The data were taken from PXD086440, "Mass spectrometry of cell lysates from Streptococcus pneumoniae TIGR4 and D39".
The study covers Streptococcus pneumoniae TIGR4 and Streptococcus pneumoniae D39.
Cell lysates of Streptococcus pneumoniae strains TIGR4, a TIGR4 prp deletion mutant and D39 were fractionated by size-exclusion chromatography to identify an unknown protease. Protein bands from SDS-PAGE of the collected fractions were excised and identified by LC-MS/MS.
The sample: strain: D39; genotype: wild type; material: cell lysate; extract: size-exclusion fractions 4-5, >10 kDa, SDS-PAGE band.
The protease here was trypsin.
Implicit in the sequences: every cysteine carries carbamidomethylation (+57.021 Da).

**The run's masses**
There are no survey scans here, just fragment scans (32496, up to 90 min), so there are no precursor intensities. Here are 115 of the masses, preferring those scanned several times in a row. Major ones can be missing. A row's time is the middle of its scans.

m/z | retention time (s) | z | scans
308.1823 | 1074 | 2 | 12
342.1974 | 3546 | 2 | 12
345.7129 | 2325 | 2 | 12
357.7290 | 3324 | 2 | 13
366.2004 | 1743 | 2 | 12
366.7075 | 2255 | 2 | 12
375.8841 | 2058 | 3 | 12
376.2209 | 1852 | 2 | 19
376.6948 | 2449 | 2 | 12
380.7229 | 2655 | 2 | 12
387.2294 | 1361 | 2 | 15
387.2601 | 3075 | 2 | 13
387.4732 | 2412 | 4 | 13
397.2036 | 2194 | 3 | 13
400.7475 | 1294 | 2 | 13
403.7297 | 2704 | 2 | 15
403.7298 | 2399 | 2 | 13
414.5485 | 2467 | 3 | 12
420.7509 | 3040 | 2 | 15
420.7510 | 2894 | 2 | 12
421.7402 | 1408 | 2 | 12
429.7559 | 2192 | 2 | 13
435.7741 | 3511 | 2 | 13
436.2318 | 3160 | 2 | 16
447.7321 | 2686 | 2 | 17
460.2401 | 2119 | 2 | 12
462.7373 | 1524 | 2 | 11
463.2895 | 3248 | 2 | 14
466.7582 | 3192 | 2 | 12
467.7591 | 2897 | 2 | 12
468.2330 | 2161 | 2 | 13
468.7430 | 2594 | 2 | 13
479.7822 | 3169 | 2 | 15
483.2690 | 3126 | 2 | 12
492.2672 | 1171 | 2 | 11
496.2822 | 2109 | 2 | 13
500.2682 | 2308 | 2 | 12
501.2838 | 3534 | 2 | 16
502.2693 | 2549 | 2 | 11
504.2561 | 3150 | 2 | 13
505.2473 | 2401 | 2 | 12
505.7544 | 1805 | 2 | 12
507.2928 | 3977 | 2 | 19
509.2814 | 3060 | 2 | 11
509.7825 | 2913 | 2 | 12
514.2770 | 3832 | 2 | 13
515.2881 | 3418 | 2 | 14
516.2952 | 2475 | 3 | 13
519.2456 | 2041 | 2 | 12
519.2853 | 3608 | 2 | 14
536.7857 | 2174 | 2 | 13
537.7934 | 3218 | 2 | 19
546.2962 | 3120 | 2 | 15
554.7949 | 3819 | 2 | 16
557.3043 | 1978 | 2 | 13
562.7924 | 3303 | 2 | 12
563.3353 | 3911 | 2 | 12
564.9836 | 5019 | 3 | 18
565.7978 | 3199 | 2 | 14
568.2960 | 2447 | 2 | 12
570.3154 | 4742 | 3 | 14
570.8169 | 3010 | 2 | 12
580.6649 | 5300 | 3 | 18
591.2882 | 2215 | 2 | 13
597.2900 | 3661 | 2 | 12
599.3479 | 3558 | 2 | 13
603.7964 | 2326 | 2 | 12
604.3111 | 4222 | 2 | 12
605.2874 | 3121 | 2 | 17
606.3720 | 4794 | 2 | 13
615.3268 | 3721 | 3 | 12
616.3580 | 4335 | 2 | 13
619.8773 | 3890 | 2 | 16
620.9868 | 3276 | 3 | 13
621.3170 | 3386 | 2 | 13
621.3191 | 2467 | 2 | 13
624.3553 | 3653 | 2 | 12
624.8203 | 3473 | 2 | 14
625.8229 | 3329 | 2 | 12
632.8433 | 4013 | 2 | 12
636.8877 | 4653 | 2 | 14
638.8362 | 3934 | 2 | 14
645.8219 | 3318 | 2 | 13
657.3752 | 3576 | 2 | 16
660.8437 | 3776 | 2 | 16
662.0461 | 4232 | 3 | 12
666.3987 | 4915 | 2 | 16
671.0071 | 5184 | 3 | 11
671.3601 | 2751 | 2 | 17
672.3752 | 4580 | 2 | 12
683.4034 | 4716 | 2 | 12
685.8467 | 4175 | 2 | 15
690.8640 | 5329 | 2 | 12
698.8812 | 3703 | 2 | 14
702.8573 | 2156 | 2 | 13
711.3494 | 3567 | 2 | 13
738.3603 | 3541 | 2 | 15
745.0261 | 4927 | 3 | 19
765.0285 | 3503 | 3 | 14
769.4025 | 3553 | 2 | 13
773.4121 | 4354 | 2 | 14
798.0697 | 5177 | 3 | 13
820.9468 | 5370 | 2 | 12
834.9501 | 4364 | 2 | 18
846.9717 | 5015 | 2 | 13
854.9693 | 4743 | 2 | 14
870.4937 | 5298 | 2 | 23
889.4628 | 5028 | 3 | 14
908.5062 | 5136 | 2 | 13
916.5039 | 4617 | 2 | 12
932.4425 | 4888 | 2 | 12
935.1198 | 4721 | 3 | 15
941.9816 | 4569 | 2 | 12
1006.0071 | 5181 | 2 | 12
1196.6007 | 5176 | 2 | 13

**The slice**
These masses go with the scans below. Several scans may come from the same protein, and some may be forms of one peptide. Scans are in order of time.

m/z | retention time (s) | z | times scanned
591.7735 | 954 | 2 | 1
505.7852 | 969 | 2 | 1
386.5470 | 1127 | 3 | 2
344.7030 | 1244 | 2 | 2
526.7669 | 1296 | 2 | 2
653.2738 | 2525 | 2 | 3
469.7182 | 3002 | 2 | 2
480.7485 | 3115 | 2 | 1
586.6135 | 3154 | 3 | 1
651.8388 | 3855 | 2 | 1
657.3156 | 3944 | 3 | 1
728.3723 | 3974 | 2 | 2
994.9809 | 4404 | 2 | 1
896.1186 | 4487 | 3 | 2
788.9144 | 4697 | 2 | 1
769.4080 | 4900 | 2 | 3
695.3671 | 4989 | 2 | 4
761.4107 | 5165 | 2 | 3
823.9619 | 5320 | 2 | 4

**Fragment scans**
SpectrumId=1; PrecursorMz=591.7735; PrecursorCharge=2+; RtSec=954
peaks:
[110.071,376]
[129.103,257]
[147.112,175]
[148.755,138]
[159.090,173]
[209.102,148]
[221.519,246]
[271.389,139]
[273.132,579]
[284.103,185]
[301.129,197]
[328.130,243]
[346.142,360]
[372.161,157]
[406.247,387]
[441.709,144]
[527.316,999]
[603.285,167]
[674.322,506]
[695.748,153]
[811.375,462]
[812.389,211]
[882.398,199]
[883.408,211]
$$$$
Shortlist: {"NWAHAQNGER": "90%"}
From: site-specific DNA-methyltransferase (adenine-specific) (hsdM, A0A0H2ZNQ8)
Fragment assignments:
  603.285 y5
  674.322 y6
  811.375 y7
  441.709 y8(2+)
  301.129 b2
  372.161 b3
  284.103 b2-NH3
  273.132 a2
  209.102 int(AH)
  110.071 imm. H
  159.090 imm. W

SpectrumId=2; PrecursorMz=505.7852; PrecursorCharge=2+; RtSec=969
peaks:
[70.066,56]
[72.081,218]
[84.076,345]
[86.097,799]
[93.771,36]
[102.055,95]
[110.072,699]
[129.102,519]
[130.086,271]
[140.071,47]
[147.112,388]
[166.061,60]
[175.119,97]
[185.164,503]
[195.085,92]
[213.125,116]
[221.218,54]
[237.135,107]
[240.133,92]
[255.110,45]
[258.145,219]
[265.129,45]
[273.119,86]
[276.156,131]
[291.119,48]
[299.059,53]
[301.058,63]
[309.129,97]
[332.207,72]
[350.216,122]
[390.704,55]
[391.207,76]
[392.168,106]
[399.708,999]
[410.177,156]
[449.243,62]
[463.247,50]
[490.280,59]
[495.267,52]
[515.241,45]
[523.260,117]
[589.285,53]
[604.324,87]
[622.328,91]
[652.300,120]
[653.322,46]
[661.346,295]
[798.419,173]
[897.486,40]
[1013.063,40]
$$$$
Shortlist: {"IVHGNTLEK": "99%"}
From: site-specific DNA-methyltransferase (adenine-specific) (hsdM, A0A0H2ZNQ8)
Fragment assignments:
  147.112 y1
  276.156 y2
  490.280 y4
  604.324 y5
  661.346 y6
  798.419 y7
  399.708 y7(2+)
  897.486 y8
  449.243 y8(2+)
  350.216 b3
  622.328 b6
  129.102 y1-H2O
  130.086 y1-NH3
  258.145 y2-H2O
  237.135 y4-NH3(2+)
  390.704 y7-H2O(2+)
  332.207 b3-H2O
  185.164 a2
  195.085 int(HG)
  255.110 int(GNT-H2O)
  273.119 int(GNT)
  309.129 int(HGN)
  410.177 int(HGNT)
  72.081 imm. V
  86.097 imm. L/I
  102.055 imm. E
  110.072 imm. H

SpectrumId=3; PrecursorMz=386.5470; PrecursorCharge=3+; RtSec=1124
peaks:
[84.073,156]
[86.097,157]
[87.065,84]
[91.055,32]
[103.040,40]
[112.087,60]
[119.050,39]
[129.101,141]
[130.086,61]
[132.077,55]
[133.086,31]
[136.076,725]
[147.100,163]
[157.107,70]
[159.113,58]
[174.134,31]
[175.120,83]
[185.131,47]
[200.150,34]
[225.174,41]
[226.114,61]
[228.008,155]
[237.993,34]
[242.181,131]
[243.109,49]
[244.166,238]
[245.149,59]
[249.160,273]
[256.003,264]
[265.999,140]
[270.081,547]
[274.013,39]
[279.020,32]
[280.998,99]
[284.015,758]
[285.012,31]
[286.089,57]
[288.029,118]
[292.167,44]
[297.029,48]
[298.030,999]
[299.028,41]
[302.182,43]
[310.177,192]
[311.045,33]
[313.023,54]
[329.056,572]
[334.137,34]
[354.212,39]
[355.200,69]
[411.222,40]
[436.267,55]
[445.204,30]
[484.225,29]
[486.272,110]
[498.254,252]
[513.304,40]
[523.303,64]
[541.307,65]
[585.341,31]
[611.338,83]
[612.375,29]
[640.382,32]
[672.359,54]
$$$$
Shortlist: not identified

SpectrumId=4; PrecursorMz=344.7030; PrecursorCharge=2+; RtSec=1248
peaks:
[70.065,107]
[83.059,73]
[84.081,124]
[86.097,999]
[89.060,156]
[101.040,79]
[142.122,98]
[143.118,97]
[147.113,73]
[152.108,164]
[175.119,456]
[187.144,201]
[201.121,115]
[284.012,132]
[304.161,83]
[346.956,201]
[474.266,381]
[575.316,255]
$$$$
Shortlist: {"ITGVGNK": "90%"}
From: Zinc metalloprotease B (zmpB, A0A1M4NJ66)
Fragment assignments:
  147.113 y1
  474.266 y5
  575.316 y6
  187.144 a2
  84.081 imm. K-NH3
  86.097 imm. L/I

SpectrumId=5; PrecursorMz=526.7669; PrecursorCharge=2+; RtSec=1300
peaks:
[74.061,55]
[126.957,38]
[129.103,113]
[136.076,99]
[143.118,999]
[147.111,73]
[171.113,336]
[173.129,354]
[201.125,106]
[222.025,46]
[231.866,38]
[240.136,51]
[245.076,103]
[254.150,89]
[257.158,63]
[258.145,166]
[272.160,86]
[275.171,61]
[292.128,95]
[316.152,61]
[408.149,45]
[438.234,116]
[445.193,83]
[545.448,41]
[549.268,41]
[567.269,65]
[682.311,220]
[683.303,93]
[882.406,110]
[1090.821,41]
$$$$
Shortlist: {"AVTVDEYQK": "99%"}
From: Oligopeptide-binding protein AliA (aliA, P35592)
Fragment assignments:
  147.111 y1
  275.171 y2
  438.234 y3
  567.269 y4
  682.311 y5
  882.406 y7
  171.113 b2
  272.160 b3
  129.103 y1-H2O
  257.158 y2-H2O
  258.145 y2-NH3
  549.268 y4-H2O
  254.150 b3-H2O
  143.118 a2
  173.129 int(VT-CO)
  201.125 int(VT)
  245.076 int(DE)
  292.128 int(YQ)
  316.152 int(TVD)
  445.193 int(TVDE)
  74.061 imm. T
  136.076 imm. Y

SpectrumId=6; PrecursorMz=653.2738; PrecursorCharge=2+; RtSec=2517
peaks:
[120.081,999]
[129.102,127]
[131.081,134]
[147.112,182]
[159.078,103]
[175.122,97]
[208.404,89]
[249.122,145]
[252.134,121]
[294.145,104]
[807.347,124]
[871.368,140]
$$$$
Shortlist: {"SAFEDANNYM(+15.99)K": "90%"}
From: site-specific DNA-methyltransferase (adenine-specific) (hsdM, A0A0H2ZNQ8)
Fragment assignments:
  147.112 y1
  294.145 y2
  871.368 y7
  159.078 b2
  129.102 y1-H2O
  131.081 a2
  120.081 imm. F

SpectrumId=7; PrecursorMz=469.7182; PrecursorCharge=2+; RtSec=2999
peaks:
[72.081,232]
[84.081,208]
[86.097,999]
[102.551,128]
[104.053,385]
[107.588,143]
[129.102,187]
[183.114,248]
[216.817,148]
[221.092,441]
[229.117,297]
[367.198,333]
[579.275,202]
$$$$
Shortlist: {"LDMPDGYK": "90%"}
From: site-specific DNA-methyltransferase (adenine-specific) (hsdM, A0A0H2ZNQ8)
Fragment assignments:
  367.198 y3
  579.275 y5
  229.117 b2
  129.102 y1-H2O
  221.092 int(GY)
  84.081 imm. K-NH3
  86.097 imm. L/I
  104.053 imm. M

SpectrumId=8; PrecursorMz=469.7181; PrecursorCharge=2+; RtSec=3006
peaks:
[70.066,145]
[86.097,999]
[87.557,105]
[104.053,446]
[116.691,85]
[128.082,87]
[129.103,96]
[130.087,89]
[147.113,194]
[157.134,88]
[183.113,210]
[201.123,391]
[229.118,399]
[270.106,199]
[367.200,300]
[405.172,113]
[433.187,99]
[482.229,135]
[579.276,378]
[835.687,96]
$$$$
Same precursor as scan 7 and at about the same time. The peaks in common include scan 7's b2, y3 and y5.
Shortlist: {"LDMPDGYK": "99%"}
From: site-specific DNA-methyltransferase (adenine-specific) (hsdM, A0A0H2ZNQ8)
Fragment assignments:
  147.113 y1
  367.200 y3
  482.229 y4
  579.276 y5
  229.118 b2
  129.103 y1-H2O
  130.087 y1-NH3
  201.123 a2
  270.106 int(PDG)
  70.066 imm. P
  86.097 imm. L/I
  104.053 imm. M

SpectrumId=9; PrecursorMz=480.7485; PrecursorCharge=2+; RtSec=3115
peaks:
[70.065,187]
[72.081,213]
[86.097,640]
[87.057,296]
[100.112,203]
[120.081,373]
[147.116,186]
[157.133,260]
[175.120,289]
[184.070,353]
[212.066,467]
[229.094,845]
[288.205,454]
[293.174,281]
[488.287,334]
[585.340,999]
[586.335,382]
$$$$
Shortlist: {"NNFPAELR": "99%"}
From: site-specific DNA-methyltransferase (adenine-specific) (hsdM, A0A0H2ZNQ8)
Fragment assignments:
  175.120 y1
  288.205 y2
  488.287 y4
  585.340 y5
  293.174 y5(2+)
  229.094 b2
  212.066 b2-NH3
  87.057 a1
  70.065 imm. P
  86.097 imm. L/I
  120.081 imm. F

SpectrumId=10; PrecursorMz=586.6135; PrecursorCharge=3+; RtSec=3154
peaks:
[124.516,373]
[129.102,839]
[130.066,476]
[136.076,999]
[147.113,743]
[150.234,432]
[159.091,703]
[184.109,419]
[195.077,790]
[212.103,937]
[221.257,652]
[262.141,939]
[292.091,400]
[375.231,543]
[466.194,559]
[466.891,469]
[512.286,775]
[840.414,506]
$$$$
Shortlist: {"NPNYWDKDNVHIDK": "90%"}
From: a variant or close relative of Oligopeptide-binding protein AliA (aliA, P35592)
Fragment assignments:
  147.113 y1
  262.141 y2
  375.231 y3
  512.286 y4
  840.414 y7
  212.103 b2
  129.102 y1-H2O
  195.077 b2-NH3
  184.109 a2
  136.076 imm. Y
  159.091 imm. W

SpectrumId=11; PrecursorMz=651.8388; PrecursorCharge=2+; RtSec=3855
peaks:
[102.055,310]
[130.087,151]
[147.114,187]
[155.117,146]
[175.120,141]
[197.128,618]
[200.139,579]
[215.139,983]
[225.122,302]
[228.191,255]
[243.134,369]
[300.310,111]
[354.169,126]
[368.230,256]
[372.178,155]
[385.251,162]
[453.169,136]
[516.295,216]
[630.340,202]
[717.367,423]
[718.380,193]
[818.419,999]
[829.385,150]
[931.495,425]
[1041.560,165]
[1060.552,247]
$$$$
Shortlist: {"ELEITSNMPIR": "99%"}
From: site-specific DNA-methyltransferase (adenine-specific) (hsdM, A0A0H2ZNQ8)
Fragment assignments:
  175.120 y1
  385.251 y3
  516.295 y4
  630.340 y5
  717.367 y6
  818.419 y7
  931.495 y8
  1060.552 y9
  243.134 b2
  372.178 b3
  368.230 y3-NH3
  225.122 b2-H2O
  354.169 b3-H2O
  102.055 a1
  215.139 a2

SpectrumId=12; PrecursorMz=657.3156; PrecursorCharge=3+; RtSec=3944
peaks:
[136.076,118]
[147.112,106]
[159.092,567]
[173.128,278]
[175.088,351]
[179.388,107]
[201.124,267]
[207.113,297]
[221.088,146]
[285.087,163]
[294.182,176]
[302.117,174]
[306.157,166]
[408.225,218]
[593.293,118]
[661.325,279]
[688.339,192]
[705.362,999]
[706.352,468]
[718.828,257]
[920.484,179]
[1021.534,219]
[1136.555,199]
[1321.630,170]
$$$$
Shortlist: {"LSFWDGQDTSKPAENFK": "99%"}
From: Oligopeptide-binding protein AliA (aliA, P35592)
Fragment assignments:
  147.112 y1
  294.182 y2
  408.225 y3
  705.362 y6
  920.484 y8
  1021.534 y9
  1136.555 y10
  1321.630 y12
  661.325 y12(2+)
  718.828 y13(2+)
  201.124 b2
  688.339 y6-NH3
  173.128 a2
  159.092 imm. W

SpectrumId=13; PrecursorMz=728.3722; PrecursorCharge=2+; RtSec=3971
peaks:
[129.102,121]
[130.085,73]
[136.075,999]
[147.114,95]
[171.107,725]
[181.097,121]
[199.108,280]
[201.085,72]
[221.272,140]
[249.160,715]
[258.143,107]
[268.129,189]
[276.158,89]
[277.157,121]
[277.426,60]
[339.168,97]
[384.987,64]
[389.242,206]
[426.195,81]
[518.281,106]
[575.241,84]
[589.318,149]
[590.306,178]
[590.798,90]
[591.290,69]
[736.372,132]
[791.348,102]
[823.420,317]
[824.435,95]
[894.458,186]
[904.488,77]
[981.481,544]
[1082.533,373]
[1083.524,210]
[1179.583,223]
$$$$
Shortlist: {"LYPTSASFAELEK": "99%"}
From: Oligopeptide-binding protein AliA (aliA, P35592)
Fragment assignments:
  147.114 y1
  276.158 y2
  389.242 y3
  518.281 y4
  589.318 y5
  823.420 y7
  894.458 y8
  981.481 y9
  1082.533 y10
  1179.583 y11
  590.306 y11(2+)
  277.157 b2
  129.102 y1-H2O
  130.085 y1-NH3
  258.143 y2-H2O
  249.160 a2
  181.097 int(PT-H2O)
  199.108 int(PT)
  201.085 int(AE)
  136.075 imm. Y

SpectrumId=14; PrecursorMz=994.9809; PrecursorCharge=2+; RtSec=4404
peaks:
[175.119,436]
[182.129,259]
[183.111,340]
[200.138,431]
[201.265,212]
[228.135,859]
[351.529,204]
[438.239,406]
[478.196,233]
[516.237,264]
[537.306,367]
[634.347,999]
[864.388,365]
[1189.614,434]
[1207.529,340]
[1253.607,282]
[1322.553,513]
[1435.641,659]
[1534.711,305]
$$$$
Shortlist: {"QVINVIDEVDFNSPEDR": "99%"}
From: site-specific DNA-methyltransferase (adenine-specific) (hsdM, A0A0H2ZNQ8)
Fragment assignments:
  175.119 y1
  516.237 y4
  864.388 y7
  1207.529 y10
  1322.553 y11
  1435.641 y12
  1534.711 y13
  228.135 b2
  438.239 b4-NH3
  537.306 b5-NH3
  200.138 a2

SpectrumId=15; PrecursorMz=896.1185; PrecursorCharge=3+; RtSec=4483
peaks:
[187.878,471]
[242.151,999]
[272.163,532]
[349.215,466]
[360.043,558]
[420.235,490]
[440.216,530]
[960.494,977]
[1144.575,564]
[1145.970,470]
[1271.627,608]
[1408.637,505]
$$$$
Shortlist: {"SALQAEGVTFPIHLDM(+15.99)PVDQTATTK": "60%"}
From: a variant or close relative of Oligopeptide-binding protein AliA (aliA, P35592), if the peptide is right
Fragment assignments:
  349.215 y3
  960.494 y9
  272.163 b3
  440.216 int(PVDQ)

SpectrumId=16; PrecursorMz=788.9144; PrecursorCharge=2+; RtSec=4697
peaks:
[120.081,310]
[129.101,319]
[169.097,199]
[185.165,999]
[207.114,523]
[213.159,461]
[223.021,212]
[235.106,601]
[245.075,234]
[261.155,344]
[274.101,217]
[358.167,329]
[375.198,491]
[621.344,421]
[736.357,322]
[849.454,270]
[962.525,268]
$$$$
Shortlist: {"VLTGDELLDFVNNK": "99%"}
From: site-specific DNA-methyltransferase (adenine-specific) (hsdM, A0A0H2ZNQ8)
Fragment assignments:
  261.155 y2
  375.198 y3
  736.357 y6
  849.454 y7
  962.525 y8
  213.159 b2
  129.101 y1-H2O
  358.167 y3-NH3
  185.165 a2
  245.075 int(DE)
  274.101 int(TGD)
  120.081 imm. F

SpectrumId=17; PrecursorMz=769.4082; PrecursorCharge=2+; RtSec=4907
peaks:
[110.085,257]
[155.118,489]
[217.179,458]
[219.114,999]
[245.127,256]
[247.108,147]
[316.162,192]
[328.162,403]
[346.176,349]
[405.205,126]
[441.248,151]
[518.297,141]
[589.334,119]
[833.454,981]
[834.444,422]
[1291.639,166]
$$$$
Shortlist: {"M(+15.99)VPFTIPFALSGNK": "90%"}
From: Oligopeptide-binding protein AliA (aliA, P35592)
Fragment assignments:
  405.205 y4
  518.297 y5
  589.334 y6
  833.454 y8
  247.108 b2
  219.114 a2
  245.127 int(PF)
  346.176 int(PFT)

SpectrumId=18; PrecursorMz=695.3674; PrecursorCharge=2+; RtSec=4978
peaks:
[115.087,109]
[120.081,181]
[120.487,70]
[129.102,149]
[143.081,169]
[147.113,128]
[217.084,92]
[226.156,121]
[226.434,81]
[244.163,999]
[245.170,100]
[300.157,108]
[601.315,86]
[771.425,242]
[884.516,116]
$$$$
Shortlist: {"AATDFIAEVLDPK": "90%"}
From: site-specific DNA-methyltransferase (adenine-specific) (hsdM, A0A0H2ZNQ8)
Fragment assignments:
  147.113 y1
  244.163 y2
  771.425 y7
  884.516 y8
  143.081 b2
  129.102 y1-H2O
  226.156 y2-H2O
  115.087 a2
  217.084 int(TD)
  300.157 int(AEV)
  120.081 imm. F

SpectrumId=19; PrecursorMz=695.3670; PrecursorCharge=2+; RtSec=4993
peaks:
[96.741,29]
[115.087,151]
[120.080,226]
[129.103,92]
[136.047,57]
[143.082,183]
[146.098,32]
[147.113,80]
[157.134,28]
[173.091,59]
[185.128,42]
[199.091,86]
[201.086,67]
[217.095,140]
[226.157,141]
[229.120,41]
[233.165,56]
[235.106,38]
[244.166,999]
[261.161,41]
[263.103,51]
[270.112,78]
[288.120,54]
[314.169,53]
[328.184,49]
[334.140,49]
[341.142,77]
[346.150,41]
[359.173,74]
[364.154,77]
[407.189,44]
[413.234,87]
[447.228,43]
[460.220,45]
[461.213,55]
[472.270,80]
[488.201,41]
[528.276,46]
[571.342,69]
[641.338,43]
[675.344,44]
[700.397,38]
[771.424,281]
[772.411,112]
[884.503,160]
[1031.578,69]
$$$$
The same precursor as scan 18 and at about the same time. Recurring here: that scan's b2, y1, y2, y7 and y8.
Shortlist: {"AATDFIAEVLDPK": "99%"}
From: site-specific DNA-methyltransferase (adenine-specific) (hsdM, A0A0H2ZNQ8)
Fragment assignments:
  147.113 y1
  244.166 y2
  571.342 y5
  771.424 y7
  884.503 y8
  1031.578 y9
  143.082 b2
  129.103 y1-H2O
  226.157 y2-H2O
  341.142 b4-H2O
  115.087 a2
  157.134 int(IA-CO)
  173.091 int(AT)
  185.128 int(IA)
  201.086 int(AE)
  229.120 int(EV)
  233.165 int(FI-CO)
  235.106 int(DF-CO)
  261.161 int(FI)
  263.103 int(DF)
  288.120 int(ATD)
  314.169 int(IAE)
  120.080 imm. F

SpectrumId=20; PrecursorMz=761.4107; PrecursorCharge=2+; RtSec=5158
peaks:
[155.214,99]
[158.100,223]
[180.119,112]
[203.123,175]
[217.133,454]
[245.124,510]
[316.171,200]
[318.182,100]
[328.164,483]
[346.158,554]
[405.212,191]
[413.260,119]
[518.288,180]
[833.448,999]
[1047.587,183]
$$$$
Relative to scan 17, the neutral mass is about 15.99 Da lighter. Shared peaks include scan 17's y4, y5 and y8.
Shortlist: {"MVPFTIPFALSGNK": "90%"}
From: Oligopeptide-binding protein AliA (aliA, P35592)
Fragment assignments:
  318.182 y3
  405.212 y4
  518.288 y5
  833.448 y8
  1047.587 y10
  328.164 b3
  203.123 a2

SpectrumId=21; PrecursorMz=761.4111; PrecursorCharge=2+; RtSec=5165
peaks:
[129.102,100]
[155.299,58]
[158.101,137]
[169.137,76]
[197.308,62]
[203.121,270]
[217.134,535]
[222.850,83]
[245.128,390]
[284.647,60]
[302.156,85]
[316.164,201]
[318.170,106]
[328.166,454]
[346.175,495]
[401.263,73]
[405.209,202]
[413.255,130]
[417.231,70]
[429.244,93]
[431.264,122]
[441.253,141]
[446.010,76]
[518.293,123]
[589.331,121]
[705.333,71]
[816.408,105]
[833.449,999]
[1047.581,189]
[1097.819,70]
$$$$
The same precursor as scan 20 and at about the same time. Shared peaks include scan 20's b3, y4, y5, y8 and y10.
Shortlist: {"MVPFTIPFALSGNK": "90%"}
From: Oligopeptide-binding protein AliA (aliA, P35592)
Fragment assignments:
  405.209 y4
  518.293 y5
  589.331 y6
  833.449 y8
  417.231 y8(2+)
  1047.581 y10
  328.166 b3
  129.102 y1-H2O
  203.121 a2
  217.134 int(PF-CO)
  245.128 int(PF)
  316.164 int(PFA)
  346.175 int(PFT)

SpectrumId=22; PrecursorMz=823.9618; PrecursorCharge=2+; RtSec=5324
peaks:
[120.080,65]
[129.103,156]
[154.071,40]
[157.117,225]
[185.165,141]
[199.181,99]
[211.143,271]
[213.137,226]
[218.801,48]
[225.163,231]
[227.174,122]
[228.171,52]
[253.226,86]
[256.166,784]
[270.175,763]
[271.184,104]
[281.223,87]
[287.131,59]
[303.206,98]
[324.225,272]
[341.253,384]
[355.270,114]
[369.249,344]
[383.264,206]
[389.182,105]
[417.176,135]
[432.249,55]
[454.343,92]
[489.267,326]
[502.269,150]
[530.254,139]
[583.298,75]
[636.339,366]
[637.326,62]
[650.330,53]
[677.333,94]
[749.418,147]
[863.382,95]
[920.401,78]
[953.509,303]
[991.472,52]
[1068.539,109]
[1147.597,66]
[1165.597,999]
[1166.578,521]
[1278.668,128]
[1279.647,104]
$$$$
Shortlist: {"VGVILPDGFLFGEGVK": "99%"}
From: site-specific DNA-methyltransferase (adenine-specific) (hsdM, A0A0H2ZNQ8)
Fragment assignments:
  303.206 y3
  432.249 y4
  489.267 y5
  636.339 y6
  749.418 y7
  953.509 y9
  1068.539 y10
  1165.597 y11
  583.298 y11(2+)
  1278.668 y12
  256.166 b3
  369.249 b4
  1147.597 y11-H2O
  129.103 a2
  228.171 a3
  341.253 a4
  199.181 int(IL-CO)
  211.143 int(LP)
  227.174 int(IL)
  383.264 int(GVIL)
  417.176 int(PDGF)
  677.333 int(PDGFLF)
  120.080 imm. F

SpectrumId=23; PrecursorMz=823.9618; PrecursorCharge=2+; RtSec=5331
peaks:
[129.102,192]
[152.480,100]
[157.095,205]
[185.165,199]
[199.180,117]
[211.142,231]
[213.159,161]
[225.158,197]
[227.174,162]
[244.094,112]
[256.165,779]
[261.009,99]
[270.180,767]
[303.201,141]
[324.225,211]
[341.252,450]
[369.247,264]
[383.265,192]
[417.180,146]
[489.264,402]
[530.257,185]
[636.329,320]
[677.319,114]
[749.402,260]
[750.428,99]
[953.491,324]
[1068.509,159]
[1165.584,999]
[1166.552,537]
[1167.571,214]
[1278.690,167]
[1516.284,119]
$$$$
The same precursor as scan 22 and at about the same time. Shared peaks include that scan's b4, y3, y5, y6, y7, y9, y11 and y12.
Shortlist: {"VGVILPDGFLFGEGVK": "99%"}
From: site-specific DNA-methyltransferase (adenine-specific) (hsdM, A0A0H2ZNQ8)
Fragment assignments:
  303.201 y3
  489.264 y5
  636.329 y6
  749.402 y7
  953.491 y9
  1068.509 y10
  1165.584 y11
  1278.690 y12
  157.095 b2
  256.165 b3
  369.247 b4
  129.102 a2
  341.252 a4
  185.165 int(VI-CO)
  199.180 int(IL-CO)
  211.142 int(LP)
  213.159 int(VI)
  227.174 int(IL)
  270.180 int(GVI)
  324.225 int(ILP)
  383.265 int(GVIL)
  530.257 int(PDGFL)

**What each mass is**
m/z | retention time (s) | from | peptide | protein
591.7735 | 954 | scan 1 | NWAHAQNGER | hsdM
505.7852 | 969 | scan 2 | IVHGNTLEK | hsdM
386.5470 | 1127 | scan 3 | unassigned | -
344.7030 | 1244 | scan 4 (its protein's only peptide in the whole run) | ITGVGNK | zmpB (rests on one peptide)
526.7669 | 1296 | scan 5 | AVTVDEYQK | aliA
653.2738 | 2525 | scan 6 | SAFEDANNYM(+15.99)K | hsdM
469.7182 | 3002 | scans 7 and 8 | LDMPDGYK | hsdM
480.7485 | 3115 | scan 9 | NNFPAELR | hsdM
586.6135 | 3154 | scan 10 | NPNYWDKDNVHIDK | a variant or close relative of aliA
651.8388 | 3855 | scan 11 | ELEITSNMPIR | hsdM
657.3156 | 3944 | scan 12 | LSFWDGQDTSKPAENFK | aliA
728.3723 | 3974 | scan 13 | LYPTSASFAELEK | aliA
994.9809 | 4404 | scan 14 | QVINVIDEVDFNSPEDR | hsdM
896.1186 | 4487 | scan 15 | SALQAEGVTFPIHLDM(+15.99)PVDQTATTK (uncertain) | a variant or close relative of aliA, if the peptide is right
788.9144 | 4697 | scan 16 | VLTGDELLDFVNNK | hsdM
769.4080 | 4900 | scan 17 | M(+15.99)VPFTIPFALSGNK | aliA
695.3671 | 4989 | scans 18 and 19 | AATDFIAEVLDPK | hsdM
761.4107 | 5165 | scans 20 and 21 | MVPFTIPFALSGNK | aliA
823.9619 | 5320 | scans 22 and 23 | VGVILPDGFLFGEGVK | hsdM

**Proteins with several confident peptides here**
- Scans 1, 2, 6, 7, 8, 9, 11, 14, 16, 18, 19, 22 and 23: 10 peptides of site-specific DNA-methyltransferase (adenine-specific) (hsdM, A0A0H2ZNQ8). These scans cover residues 65-88, 95-105, 111-121, 128-144, 172-184, 251-259, 289-296, 318-333 and 384-391 of its 487 residues.
- Scans 5, 10, 12, 13, 17, 20 and 21: 5 peptides of Oligopeptide-binding protein AliA (aliA, P35592) or of its close relatives. Scan 15 may belong here too.